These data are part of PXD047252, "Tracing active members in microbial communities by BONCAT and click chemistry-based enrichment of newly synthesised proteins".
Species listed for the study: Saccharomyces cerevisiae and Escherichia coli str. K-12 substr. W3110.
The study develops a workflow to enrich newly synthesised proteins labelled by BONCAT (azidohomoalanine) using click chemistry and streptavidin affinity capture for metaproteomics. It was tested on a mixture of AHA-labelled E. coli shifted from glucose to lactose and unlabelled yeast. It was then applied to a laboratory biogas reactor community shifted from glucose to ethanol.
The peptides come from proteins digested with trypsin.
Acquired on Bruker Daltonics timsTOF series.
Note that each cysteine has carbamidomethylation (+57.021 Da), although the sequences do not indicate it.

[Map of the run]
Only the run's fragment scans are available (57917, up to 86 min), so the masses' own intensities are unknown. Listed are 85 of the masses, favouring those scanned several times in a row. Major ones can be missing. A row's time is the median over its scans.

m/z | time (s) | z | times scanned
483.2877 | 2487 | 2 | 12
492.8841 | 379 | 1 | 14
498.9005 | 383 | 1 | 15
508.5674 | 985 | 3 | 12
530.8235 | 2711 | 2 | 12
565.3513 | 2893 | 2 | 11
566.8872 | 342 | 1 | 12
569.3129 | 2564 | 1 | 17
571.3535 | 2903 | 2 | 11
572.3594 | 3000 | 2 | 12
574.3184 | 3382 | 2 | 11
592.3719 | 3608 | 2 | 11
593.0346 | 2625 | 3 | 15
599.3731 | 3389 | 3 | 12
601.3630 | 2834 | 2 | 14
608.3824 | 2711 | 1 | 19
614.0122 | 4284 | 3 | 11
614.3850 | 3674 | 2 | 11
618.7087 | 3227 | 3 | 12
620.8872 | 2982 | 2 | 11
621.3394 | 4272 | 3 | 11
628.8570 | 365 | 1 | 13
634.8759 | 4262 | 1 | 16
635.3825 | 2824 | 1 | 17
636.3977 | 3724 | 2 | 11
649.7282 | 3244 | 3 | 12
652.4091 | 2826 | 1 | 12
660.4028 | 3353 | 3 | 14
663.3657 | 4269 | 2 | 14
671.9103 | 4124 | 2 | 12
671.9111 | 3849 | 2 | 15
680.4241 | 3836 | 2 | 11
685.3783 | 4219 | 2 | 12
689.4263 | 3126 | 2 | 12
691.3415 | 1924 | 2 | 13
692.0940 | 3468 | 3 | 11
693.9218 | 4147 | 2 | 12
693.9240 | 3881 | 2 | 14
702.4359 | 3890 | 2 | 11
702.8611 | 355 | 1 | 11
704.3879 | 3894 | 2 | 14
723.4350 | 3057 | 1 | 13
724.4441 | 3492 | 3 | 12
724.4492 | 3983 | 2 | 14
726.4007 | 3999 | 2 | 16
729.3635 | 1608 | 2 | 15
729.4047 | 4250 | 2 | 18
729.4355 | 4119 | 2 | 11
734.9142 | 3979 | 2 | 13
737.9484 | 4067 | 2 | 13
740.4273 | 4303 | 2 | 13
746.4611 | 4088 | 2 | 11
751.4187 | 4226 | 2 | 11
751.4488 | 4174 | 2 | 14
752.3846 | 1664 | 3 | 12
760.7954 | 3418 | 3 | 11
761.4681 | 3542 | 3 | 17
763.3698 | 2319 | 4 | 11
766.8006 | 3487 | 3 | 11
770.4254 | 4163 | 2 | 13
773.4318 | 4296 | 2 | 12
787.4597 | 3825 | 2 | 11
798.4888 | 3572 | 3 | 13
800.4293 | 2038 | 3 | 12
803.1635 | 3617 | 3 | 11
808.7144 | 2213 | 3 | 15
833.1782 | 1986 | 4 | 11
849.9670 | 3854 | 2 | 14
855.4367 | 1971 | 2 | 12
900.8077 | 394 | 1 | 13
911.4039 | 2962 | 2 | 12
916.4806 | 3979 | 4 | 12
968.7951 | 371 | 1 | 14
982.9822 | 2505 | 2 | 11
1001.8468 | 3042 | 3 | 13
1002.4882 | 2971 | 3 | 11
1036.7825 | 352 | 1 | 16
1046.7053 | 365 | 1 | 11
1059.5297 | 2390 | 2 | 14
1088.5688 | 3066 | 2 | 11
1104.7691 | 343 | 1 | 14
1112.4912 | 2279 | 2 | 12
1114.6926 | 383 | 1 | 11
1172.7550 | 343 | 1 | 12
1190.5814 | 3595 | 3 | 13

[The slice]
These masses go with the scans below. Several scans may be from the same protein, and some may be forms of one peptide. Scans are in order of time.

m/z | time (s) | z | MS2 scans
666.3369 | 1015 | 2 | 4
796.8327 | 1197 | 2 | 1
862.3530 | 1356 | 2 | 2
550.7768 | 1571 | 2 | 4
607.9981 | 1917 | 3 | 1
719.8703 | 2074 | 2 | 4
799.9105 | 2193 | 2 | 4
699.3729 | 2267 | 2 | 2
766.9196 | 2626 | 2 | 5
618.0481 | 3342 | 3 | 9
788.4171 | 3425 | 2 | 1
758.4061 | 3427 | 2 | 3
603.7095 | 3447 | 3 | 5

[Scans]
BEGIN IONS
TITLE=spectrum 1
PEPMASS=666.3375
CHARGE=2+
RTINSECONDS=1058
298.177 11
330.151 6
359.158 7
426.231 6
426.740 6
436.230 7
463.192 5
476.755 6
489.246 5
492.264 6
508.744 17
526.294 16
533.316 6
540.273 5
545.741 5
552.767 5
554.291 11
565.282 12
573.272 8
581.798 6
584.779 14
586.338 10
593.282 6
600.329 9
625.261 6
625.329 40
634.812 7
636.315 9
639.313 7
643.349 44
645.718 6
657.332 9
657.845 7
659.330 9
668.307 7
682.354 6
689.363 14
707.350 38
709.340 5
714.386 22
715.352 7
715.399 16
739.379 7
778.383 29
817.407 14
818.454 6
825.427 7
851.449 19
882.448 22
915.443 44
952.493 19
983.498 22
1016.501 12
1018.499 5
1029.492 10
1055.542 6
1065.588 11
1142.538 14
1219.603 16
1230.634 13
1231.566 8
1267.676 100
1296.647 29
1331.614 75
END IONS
Call: TTLTHAGGITGM(+15.99)R
Chance of being right: 99%
From: Starvation-sensing protein RspA (rspA, P38104)
Peaks accounted for: b3-H2O at 298.177 | b9^2 at 426.740 | y4-NH3 at 463.192 | y10^2 at 508.744 | a5 at 526.294 | b5 at 554.291 | y11^2 at 565.282 | b6 at 625.329 | y7-CH4SO at 643.349 | p-H2O^2 at 657.332 | b7 at 682.354 | y7 at 707.350 | y8-CH4SO at 714.386 | b8 at 739.379 | y8 at 778.383 | y9-CH4SO at 851.449 | y9 at 915.443 | y10-CH4SO at 952.493 | y10 at 1016.501 | y12 at 1230.634

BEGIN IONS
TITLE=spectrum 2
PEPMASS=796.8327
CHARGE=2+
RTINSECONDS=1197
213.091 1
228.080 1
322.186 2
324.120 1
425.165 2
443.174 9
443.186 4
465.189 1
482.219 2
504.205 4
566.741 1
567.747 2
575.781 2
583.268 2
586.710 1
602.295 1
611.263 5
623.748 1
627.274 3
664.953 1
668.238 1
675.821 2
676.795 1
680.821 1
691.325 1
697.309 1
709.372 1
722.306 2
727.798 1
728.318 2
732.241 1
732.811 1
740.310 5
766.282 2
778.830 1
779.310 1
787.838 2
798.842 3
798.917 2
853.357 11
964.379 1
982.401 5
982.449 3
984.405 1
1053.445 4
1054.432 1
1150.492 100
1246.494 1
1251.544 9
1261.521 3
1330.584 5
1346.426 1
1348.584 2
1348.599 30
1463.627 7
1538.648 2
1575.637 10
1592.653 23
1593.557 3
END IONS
Call: EDPTPAENQECFR
Chance of being right: 99%
From: Starvation-sensing protein RspA (rspA, P38104)
Peaks accounted for: y2 at 322.186 | b3-H2O at 324.120 | b4-H2O at 425.165 | b4 at 443.174 | internal AENQ at 443.186 | y3-NH3 at 465.189 | y3 at 482.219 | y9-H2O^2 at 566.741 | a6 at 583.268 | b6 at 611.263 | b7-H2O at 722.306 | b7 at 740.310 | p-H2O^2 at 787.838 | y6 at 853.357 | y7-H2O at 964.379 | b9 at 982.401 | y8 at 1053.445 | y9 at 1150.492 | y10 at 1251.544 | y11-H2O at 1330.584 | y11 at 1348.599 | y12 at 1463.627 | p at 1592.653

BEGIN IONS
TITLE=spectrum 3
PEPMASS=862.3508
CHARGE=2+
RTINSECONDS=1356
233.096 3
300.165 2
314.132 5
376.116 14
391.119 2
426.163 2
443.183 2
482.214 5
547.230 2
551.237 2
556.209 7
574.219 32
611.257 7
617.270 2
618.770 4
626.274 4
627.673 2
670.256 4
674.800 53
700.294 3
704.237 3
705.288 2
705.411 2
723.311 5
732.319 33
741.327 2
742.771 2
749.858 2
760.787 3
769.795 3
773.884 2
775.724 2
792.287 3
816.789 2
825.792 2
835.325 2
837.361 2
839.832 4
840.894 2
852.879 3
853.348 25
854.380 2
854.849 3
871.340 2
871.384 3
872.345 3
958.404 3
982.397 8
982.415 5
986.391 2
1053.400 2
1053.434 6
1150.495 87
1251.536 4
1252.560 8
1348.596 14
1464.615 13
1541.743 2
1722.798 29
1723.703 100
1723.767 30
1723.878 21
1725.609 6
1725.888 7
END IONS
Relative to scan 2, the neutral mass is about 131.04 Da heavier. Recurring here: scan 2's y3, y6, y8, y9, y10 and y11. Moved by the same mass: scan 2's b4 to 574.219 (b5 here), b7 to 871.340 (b8 here).
Call: MEDPTPAENQECFR
Chance of being right: 99%
From: Starvation-sensing protein RspA (rspA, P38104)
Peaks accounted for: a2 at 233.096 | internal DPT at 314.132 | b3 at 376.116 | y3 at 482.214 | b5-H2O at 556.209 | b5 at 574.219 | y4 at 611.257 | y10-H2O^2 at 617.270 | y10^2 at 626.274 | y11^2 at 674.800 | y12-H2O^2 at 723.311 | y12^2 at 732.319 | y6 at 853.348 | b8 at 871.340 | y7 at 982.397 | y8 at 1053.434 | y9 at 1150.495 | y10 at 1251.536 | y11 at 1348.596 | p at 1723.703

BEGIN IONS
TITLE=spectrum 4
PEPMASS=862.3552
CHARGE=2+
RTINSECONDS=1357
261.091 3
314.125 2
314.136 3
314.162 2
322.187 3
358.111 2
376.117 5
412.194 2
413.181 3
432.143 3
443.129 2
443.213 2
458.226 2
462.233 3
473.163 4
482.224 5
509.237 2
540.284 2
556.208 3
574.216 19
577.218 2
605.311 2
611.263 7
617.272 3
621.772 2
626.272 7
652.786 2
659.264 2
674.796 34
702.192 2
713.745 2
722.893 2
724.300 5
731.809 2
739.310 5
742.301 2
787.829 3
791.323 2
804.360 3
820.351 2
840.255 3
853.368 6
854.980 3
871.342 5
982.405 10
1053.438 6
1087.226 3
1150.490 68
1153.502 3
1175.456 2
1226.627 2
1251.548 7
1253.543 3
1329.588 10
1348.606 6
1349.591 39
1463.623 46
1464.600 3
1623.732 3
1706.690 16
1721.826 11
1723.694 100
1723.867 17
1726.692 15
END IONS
The same precursor as scan 3 and at about the same time. Shared peaks include that scan's y4, y7, y8, y9, y10, y10^2, y11 and y11^2.
Call: MEDPTPAENQECFR
Chance of being right: 99%
From: Starvation-sensing protein RspA (rspA, P38104)
Peaks accounted for: b2 at 261.091 | internal DPT at 314.136 | y2 at 322.187 | b3-H2O at 358.111 | b3 at 376.117 | b4 at 473.163 | y3 at 482.224 | b5-H2O at 556.208 | b5 at 574.216 | y4 at 611.263 | y10-H2O^2 at 617.272 | y10^2 at 626.272 | y11^2 at 674.796 | b7-H2O at 724.300 | y5 at 739.310 | b7 at 742.301 | y13-H2O^2 at 787.829 | y6 at 853.368 | b8 at 871.342 | y7 at 982.405 | y8 at 1053.438 | y9 at 1150.490 | y10 at 1251.548 | y11 at 1348.606 | y12 at 1463.623 | p at 1723.694

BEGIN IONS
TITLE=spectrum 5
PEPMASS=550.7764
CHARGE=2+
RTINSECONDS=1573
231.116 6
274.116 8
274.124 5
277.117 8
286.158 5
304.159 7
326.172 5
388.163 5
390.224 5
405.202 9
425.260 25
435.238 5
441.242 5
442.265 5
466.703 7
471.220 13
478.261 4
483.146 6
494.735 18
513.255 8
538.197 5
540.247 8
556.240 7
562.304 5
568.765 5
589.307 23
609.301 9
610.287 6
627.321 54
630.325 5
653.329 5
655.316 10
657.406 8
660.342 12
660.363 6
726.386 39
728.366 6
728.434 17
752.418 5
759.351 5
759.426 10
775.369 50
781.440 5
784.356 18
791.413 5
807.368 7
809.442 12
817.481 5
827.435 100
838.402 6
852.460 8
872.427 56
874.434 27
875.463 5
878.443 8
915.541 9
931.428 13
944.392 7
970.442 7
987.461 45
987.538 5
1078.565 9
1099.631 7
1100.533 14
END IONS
Call: none found

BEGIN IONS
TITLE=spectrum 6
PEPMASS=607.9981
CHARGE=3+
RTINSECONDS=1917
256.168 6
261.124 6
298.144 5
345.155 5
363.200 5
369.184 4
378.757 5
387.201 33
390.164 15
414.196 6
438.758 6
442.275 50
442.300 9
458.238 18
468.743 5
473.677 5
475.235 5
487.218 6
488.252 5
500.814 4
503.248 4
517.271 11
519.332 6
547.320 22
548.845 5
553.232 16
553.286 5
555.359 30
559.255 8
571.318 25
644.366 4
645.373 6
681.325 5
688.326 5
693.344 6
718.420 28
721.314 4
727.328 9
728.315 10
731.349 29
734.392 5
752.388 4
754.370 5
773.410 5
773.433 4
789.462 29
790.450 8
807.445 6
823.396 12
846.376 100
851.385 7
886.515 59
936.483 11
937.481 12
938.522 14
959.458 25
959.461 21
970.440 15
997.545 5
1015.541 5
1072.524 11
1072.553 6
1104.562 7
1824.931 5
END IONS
Call: LAAKYPYEPAYLPVAR
Chance of being right: 99%
From: Starvation-sensing protein RspA (rspA, P38104)
Peaks accounted for: b3 at 256.168 | internal AKY at 363.200 | internal PYE at 390.164 | y4 at 442.275 | b8^2 at 468.743 | internal PYEP at 487.218 | b9^2 at 517.271 | b5 at 547.320 | y5 at 555.359 | b6 at 644.366 | y6 at 718.420 | internal PYEPAY at 721.314 | y7 at 789.462 | b7 at 807.445 | y8 at 886.515 | b8 at 936.483 | b8 M+1 at 937.481 | y9-H2O at 997.545 | y9 at 1015.541 | b10 at 1104.562
Likely interfering peptide: AALIDCLAPDR, 2+, precursor 607.82. Ions: y5 at 571.318 | y6 at 731.349 | y7 at 846.376 | y8 at 959.458

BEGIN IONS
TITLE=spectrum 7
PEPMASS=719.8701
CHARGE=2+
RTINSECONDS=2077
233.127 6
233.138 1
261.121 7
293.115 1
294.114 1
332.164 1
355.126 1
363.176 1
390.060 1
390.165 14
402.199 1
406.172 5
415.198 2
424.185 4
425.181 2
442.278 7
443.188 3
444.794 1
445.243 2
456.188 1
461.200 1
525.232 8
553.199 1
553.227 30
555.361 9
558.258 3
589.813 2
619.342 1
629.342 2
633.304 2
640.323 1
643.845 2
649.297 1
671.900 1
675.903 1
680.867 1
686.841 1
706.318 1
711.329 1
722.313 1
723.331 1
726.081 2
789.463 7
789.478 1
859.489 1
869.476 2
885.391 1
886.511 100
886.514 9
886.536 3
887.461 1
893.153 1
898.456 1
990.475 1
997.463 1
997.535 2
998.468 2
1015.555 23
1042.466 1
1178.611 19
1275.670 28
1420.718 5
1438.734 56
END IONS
Compared with scan 6, the neutral mass is about 383.25 Da lighter. The peaks in common include scan 6's y4, y5, y7, y8 and y9. Shifted by that mass: scan 6's b6 to 261.121 (b2 here), b8 to 553.227 (b4 here).
Call: YPYEPAYLPVAR
Chance of being right: 99%
From: Starvation-sensing protein RspA (rspA, P38104)
Peaks accounted for: a2 at 233.127 | b2 at 261.121 | internal YE at 293.115 | internal PYE at 390.165 | b3-H2O at 406.172 | b3 at 424.185 | y4 at 442.278 | internal PAYL at 445.243 | internal YEPA at 461.200 | a4 at 525.232 | b4 at 553.227 | y5 at 555.361 | internal PYEPA at 558.258 | y10^2 at 589.813 | y11-H2O^2 at 629.342 | y7 at 789.463 | y8-NH3 at 869.476 | y8 at 886.514 | b8 at 997.463 | y9-H2O at 997.535 | b8 M+1 at 998.468 | y9 at 1015.555 | y10 at 1178.611 | y11 at 1275.670 | p at 1438.734

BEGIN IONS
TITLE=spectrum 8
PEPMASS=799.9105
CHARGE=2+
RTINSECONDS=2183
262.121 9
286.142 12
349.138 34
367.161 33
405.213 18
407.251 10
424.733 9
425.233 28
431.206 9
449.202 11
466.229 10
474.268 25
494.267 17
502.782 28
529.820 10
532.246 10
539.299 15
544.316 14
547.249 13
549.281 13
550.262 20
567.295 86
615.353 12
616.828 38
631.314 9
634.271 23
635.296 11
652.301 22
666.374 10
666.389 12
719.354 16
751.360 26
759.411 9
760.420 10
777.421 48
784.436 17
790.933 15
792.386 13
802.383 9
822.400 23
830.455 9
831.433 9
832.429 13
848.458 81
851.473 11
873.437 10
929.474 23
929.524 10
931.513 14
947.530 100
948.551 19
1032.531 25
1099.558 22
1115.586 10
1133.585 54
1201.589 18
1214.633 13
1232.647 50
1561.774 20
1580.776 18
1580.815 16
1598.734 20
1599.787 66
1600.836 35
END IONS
Call: QHTVTPIAVGEVFNS
Chance of being right: 90%
Competing matches: QHVTTPIAVGEVFNS (5%)
The peaks leave doubt about the order of one residue pair.
From: Starvation-sensing protein RspA (rspA, P38104)
Peaks accounted for (first sequence): internal FN at 262.121 | internal VGE at 286.142 | y3 at 367.161 | b8^2 at 424.733 | y4-NH3 at 449.202 | y4 at 466.229 | b9^2 at 474.268 | b10-NH3^2 at 494.267 | b10^2 at 502.782 | b5-H2O at 549.281 | b5-NH3 at 550.262 | b5 at 567.295 | b12^2 at 616.828 | y6-H2O at 634.271 | y6 at 652.301 | y7 at 751.360 | b7-H2O at 759.411 | b7 at 777.421 | y8 at 822.400 | b8-H2O at 830.455 | b8-NH3 at 831.433 | b8 at 848.458 | b9-H2O at 929.524 | b9 at 947.530 | y10 at 1032.531 | b11-H2O at 1115.586 | b11 at 1133.585 | b12-H2O at 1214.633 | b12 at 1232.647

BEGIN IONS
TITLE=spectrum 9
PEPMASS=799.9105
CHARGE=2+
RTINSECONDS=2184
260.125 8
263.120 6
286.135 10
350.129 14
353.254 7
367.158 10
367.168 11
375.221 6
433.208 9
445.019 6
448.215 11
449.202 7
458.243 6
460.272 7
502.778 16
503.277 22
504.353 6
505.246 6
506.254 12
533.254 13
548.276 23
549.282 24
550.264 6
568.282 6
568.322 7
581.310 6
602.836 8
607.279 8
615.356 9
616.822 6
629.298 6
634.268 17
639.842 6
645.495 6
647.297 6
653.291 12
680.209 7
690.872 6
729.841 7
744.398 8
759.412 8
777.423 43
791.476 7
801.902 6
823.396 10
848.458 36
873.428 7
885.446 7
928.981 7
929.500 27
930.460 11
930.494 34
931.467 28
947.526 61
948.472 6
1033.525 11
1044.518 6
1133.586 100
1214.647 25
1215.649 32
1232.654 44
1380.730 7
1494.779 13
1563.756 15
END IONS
The same precursor as scan 8 and at about the same time. The peaks in common include that scan's b7, b8, b9, b10^2, b11, b12 and y3.
Call: QHTVTPIAVGEVFNS
Chance of being right: 98%
From: Starvation-sensing protein RspA (rspA, P38104)
Peaks accounted for: y3-NH3 at 350.129 | y3 at 367.158 | b3 at 367.168 | internal GEVF at 433.208 | y4-H2O at 448.215 | y4-NH3 at 449.202 | b10^2 at 502.778 | b5-H2O at 549.282 | b5-NH3 at 550.264 | b7-H2O at 759.412 | b7 at 777.423 | b8 at 848.458 | b9-NH3 at 930.494 | b9 at 947.526 | b11 at 1133.586 | b12-H2O at 1214.647 | b12-H2O M+1 at 1215.649 | b12 at 1232.654

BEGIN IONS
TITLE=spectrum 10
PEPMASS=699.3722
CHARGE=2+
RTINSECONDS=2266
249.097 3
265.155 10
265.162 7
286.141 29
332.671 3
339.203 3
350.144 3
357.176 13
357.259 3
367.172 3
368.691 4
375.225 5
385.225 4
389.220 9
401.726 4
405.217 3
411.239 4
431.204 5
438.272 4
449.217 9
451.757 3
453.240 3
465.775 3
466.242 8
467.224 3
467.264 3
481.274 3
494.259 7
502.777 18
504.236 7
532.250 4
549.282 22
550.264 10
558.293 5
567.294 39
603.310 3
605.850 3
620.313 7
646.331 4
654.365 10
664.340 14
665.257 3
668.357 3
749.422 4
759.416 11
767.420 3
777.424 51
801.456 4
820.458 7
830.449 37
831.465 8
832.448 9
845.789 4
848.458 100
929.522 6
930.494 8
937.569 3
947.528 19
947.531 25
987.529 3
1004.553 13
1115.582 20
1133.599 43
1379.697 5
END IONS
Compared with scan 8, this peptide measures about 201.08 Da lighter. Recurring here: scan 8's b5, b7, b8, b9, b10^2 and b11. Shifted by that mass: that scan's y4 to 265.155 (y2 here), y10 to 831.465 (y8 here).
Call: QHTVTPIAVGEVF
Chance of being right: 99%
From: Starvation-sensing protein RspA (rspA, P38104)
Peaks accounted for: b2-NH3 at 249.097 | y2 at 265.155 | internal VGE at 286.141 | b6^2 at 332.671 | b3-NH3 at 350.144 | internal AVGE at 357.176 | b3 at 367.172 | b7^2 at 389.220 | internal PIAVG at 438.272 | b4-NH3 at 449.217 | b4 at 466.242 | b10-NH3^2 at 494.259 | b10^2 at 502.777 | b5-H2O at 549.282 | b5-NH3 at 550.264 | b11-H2O^2 at 558.293 | b5 at 567.294 | y6-H2O at 603.310 | b6-H2O at 646.331 | b6 at 664.340 | b7-H2O at 759.416 | b7 at 777.424 | b8-H2O at 830.449 | y8 at 831.465 | b8 at 848.458 | b9-H2O at 929.522 | b9-NH3 at 930.494 | b9 at 947.531 | b10-NH3 at 987.529 | b10 at 1004.553 | b11-H2O at 1115.582 | b11 at 1133.599

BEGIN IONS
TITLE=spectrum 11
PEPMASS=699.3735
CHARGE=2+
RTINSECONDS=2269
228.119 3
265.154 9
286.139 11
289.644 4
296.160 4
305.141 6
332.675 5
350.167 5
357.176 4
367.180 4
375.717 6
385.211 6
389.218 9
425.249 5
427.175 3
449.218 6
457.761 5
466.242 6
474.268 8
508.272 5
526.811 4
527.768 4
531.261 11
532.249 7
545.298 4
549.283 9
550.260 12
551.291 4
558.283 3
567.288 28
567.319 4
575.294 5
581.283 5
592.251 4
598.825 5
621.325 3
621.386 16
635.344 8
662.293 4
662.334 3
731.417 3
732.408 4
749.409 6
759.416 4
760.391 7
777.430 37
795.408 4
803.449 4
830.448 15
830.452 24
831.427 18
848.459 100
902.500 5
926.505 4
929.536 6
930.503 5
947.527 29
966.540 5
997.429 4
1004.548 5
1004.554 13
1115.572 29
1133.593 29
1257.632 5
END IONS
The same precursor as scan 10 and at about the same time. Recurring here: scan 10's b6^2, b7, b7^2, b8, b9, b10, b11 and y2.
Call: QHTVTPIAVGEVF
Chance of being right: 99%
From: Starvation-sensing protein RspA (rspA, P38104)
Peaks accounted for: y2 at 265.154 | internal VGE at 286.139 | b6^2 at 332.675 | internal AVGE at 357.176 | internal VGEV at 385.211 | b7^2 at 389.218 | b4-NH3 at 449.218 | b4 at 466.242 | b9^2 at 474.268 | b5-H2O at 549.283 | b5-NH3 at 550.260 | b5 at 567.288 | y6 at 621.325 | y12^2 at 635.344 | b7-H2O at 759.416 | b7-NH3 at 760.391 | b7 at 777.430 | b8-H2O at 830.452 | b8-NH3 at 831.427 | b8 at 848.459 | b9-NH3 at 930.503 | b9 at 947.527 | b10 at 1004.554 | b11-H2O at 1115.572 | b11 at 1133.593

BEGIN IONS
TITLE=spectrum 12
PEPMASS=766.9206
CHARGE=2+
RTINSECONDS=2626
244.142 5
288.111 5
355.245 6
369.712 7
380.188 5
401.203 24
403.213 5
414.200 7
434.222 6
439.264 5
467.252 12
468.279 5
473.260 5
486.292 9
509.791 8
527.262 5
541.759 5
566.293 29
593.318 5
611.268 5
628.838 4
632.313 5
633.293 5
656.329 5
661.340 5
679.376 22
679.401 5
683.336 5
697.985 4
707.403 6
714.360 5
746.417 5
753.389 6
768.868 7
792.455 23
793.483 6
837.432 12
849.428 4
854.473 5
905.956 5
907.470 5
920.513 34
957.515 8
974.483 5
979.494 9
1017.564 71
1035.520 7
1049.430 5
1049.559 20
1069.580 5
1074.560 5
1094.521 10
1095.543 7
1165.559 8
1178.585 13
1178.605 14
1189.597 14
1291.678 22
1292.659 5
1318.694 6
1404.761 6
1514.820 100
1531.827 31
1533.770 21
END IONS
Call: QLIEEQLIDYIR
Chance of being right: 99%
From: Starvation-sensing protein RspA (rspA, P38104)
Peaks accounted for: b4-NH3 at 467.252 | y4 at 566.293 | y5 at 679.376 | y6 at 792.455 | b7-NH3 at 837.432 | b7 at 854.473 | y7 at 920.513 | y8 at 1049.559 | y9 at 1178.605 | y10 at 1291.678 | y11 at 1404.761

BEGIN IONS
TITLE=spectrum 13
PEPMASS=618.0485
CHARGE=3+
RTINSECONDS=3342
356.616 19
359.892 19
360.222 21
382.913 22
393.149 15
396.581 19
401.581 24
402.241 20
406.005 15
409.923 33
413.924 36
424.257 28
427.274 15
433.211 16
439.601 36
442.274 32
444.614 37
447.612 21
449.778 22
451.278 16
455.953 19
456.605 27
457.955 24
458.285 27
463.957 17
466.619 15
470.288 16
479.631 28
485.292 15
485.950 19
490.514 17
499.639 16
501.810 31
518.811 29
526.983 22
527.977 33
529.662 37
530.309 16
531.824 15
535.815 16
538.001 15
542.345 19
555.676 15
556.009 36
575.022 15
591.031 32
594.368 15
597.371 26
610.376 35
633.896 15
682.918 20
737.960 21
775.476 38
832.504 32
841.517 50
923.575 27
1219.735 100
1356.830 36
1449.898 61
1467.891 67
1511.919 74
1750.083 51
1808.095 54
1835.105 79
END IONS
Call: PFALGAVLAVVALWLRR
Chance of being right: 60%
Competing matches: anything else (40%)
From: Alpha-ketoglutarate permease (kgtP, P0AEX3), if the peptide is right
Peaks accounted for: y3-NH3 at 427.274 | y9^2 at 542.345

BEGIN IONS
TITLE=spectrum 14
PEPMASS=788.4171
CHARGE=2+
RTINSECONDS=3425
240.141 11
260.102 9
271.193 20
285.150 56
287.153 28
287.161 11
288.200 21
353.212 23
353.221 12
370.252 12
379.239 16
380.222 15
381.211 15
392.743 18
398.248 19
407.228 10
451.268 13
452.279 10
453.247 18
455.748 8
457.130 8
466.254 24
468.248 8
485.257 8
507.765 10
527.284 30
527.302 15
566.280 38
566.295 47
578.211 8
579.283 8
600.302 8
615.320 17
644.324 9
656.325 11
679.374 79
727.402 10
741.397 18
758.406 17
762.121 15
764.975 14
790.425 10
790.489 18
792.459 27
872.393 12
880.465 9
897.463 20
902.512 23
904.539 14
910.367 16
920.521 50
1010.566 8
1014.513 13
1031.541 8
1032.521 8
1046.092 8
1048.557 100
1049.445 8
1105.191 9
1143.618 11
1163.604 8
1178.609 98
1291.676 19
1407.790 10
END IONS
Relative to scan 12, this peptide measures about 42.99 Da heavier. Recurring here: that scan's y4, y5, y6, y7, y9 and y10. Moved by the same mass: scan 12's b7 to 897.463.
Call: (+43.01)-QLIEEQLIDYIR
Chance of being right: 90%
From: Starvation-sensing protein RspA (rspA, P38104)
Peaks accounted for: y2 at 288.200 | a3 at 370.252 | b3-H2O at 380.222 | b3-NH3 at 381.211 | b3 at 398.248 | y3 at 451.268 | b4 at 527.284 | y4 at 566.295 | b5 at 656.325 | y5 at 679.374 | y6 at 792.459 | b7 at 897.463 | y7-H2O at 902.512 | y7 at 920.521 | b8 at 1010.566 | y8-H2O at 1031.541 | y8-NH3 at 1032.521 | y9 at 1178.609 | y10 at 1291.676

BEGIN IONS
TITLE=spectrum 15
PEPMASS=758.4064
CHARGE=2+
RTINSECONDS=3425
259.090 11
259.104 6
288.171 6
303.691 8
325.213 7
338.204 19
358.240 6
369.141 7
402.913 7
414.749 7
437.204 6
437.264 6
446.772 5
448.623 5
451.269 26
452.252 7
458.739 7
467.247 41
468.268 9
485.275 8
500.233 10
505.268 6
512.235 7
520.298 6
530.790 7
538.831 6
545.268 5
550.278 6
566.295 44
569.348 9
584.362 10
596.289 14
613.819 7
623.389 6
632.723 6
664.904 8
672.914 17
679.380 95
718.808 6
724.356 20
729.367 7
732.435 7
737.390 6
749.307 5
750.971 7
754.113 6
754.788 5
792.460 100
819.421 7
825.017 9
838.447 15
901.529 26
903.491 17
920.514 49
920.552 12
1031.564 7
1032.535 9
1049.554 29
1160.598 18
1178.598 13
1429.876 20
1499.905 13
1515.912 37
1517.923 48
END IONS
Against scan 12, the neutral mass is about 17.03 Da lighter. Recurring here: scan 12's y4, y5, y6, y7, y8 and y9.
Call: (-17.03)-QLIEEQLIDYIR
Chance of being right: 99%
From: Starvation-sensing protein RspA (rspA, P38104)
Peaks accounted for: internal EE at 259.090 | b3 at 338.204 | y3 at 451.269 | y7-NH3^2 at 452.252 | b4 at 467.247 | internal IEEQ at 500.233 | y4 at 566.295 | b5 at 596.289 | y5 at 679.380 | b6 at 724.356 | y6 at 792.460 | b7-H2O at 819.421 | y7-NH3 at 903.491 | y7 at 920.514 | y8-H2O at 1031.564 | y8-NH3 at 1032.535 | y8 at 1049.554 | y9-H2O at 1160.598 | y9 at 1178.598

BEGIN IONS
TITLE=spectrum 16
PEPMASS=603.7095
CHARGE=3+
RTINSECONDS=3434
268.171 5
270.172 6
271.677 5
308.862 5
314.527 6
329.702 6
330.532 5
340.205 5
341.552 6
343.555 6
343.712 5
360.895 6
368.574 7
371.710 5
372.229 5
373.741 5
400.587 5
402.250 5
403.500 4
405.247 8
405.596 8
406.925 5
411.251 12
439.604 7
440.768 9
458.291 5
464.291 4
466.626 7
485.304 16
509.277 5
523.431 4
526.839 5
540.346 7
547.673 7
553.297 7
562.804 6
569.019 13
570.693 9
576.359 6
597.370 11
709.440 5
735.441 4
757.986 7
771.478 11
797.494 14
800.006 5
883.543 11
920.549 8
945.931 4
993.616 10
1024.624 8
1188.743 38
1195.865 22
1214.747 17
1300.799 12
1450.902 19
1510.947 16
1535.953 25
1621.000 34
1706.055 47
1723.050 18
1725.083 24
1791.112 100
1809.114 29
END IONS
Call: IPFALGAVLAVVALWLR
Chance of being right: 60%
Competing matches: anything else (40%)
From: Alpha-ketoglutarate permease (kgtP, P0AEX3), if the peptide is right
Peaks accounted for: y5^2 at 329.702 | b3-H2O at 340.205 | y8^2 at 464.291 | y11-NH3^2 at 597.370 | y15^2 at 800.006 | p at 1809.114

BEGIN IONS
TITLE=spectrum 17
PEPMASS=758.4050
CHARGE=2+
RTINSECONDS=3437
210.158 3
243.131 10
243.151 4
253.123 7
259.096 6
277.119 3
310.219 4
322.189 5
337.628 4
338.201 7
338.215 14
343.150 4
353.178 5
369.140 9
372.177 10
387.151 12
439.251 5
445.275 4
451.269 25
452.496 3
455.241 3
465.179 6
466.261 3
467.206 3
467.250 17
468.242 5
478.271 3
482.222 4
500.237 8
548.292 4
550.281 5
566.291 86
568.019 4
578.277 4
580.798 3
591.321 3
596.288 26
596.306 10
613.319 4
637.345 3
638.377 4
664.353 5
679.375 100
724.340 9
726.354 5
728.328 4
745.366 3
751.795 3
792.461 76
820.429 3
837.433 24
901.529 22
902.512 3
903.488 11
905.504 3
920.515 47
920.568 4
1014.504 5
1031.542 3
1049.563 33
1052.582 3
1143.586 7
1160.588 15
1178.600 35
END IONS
Same precursor as scan 15 and at about the same time. The peaks in common include scan 15's b6, y3, y4, y5, y6, y7, y8 and y9.
Call: (-17.03)-QLIEEQLIDYIR
Chance of being right: 99%
From: Starvation-sensing protein RspA (rspA, P38104)
Peaks accounted for: internal IE at 243.131 | a3 at 310.219 | b3 at 338.201 | internal EEQ-H2O at 369.140 | internal IEE at 372.177 | internal EEQ at 387.151 | a4 at 439.251 | y3 at 451.269 | b4 at 467.250 | internal IEEQ at 500.237 | y4-H2O at 548.292 | y4 at 566.291 | b5-H2O at 578.277 | y9-H2O^2 at 580.798 | b5 at 596.288 | y10-H2O^2 at 637.345 | y5 at 679.375 | b6 at 724.340 | y6 at 792.461 | b7 at 837.433 | y7-H2O at 902.512 | y7-NH3 at 903.488 | y7 at 920.515 | y8-H2O at 1031.542 | y8 at 1049.563 | y9-H2O at 1160.588 | y9 at 1178.600

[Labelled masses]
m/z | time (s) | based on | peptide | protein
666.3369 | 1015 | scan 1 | TTLTHAGGITGM(+15.99)R | rspA
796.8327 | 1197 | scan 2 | EDPTPAENQECFR | rspA
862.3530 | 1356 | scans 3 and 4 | MEDPTPAENQECFR | rspA
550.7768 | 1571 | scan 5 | unassigned | -
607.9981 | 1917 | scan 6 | LAAKYPYEPAYLPVAR | rspA
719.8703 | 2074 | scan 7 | YPYEPAYLPVAR | rspA
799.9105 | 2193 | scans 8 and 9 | QHTVTPIAVGEVFNS | rspA
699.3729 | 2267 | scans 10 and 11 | QHTVTPIAVGEVF | rspA
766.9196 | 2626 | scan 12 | QLIEEQLIDYIR | rspA
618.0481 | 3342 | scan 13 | PFALGAVLAVVALWLRR (uncertain) | kgtP, if the peptide is right
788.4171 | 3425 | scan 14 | (+43.01)-QLIEEQLIDYIR | rspA
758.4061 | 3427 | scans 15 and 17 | (-17.03)-QLIEEQLIDYIR | rspA
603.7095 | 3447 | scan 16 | IPFALGAVLAVVALWLR (uncertain) | kgtP, if the peptide is right

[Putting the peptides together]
- Scans 1, 2, 3, 4, 6, 7, 8, 9, 10, 11, 12, 14, 15 and 17: 8 peptides of Starvation-sensing protein RspA (rspA, P38104). These scans cover residues 237-250, 254-268, 274-298 and 380-395 of its 404 residues.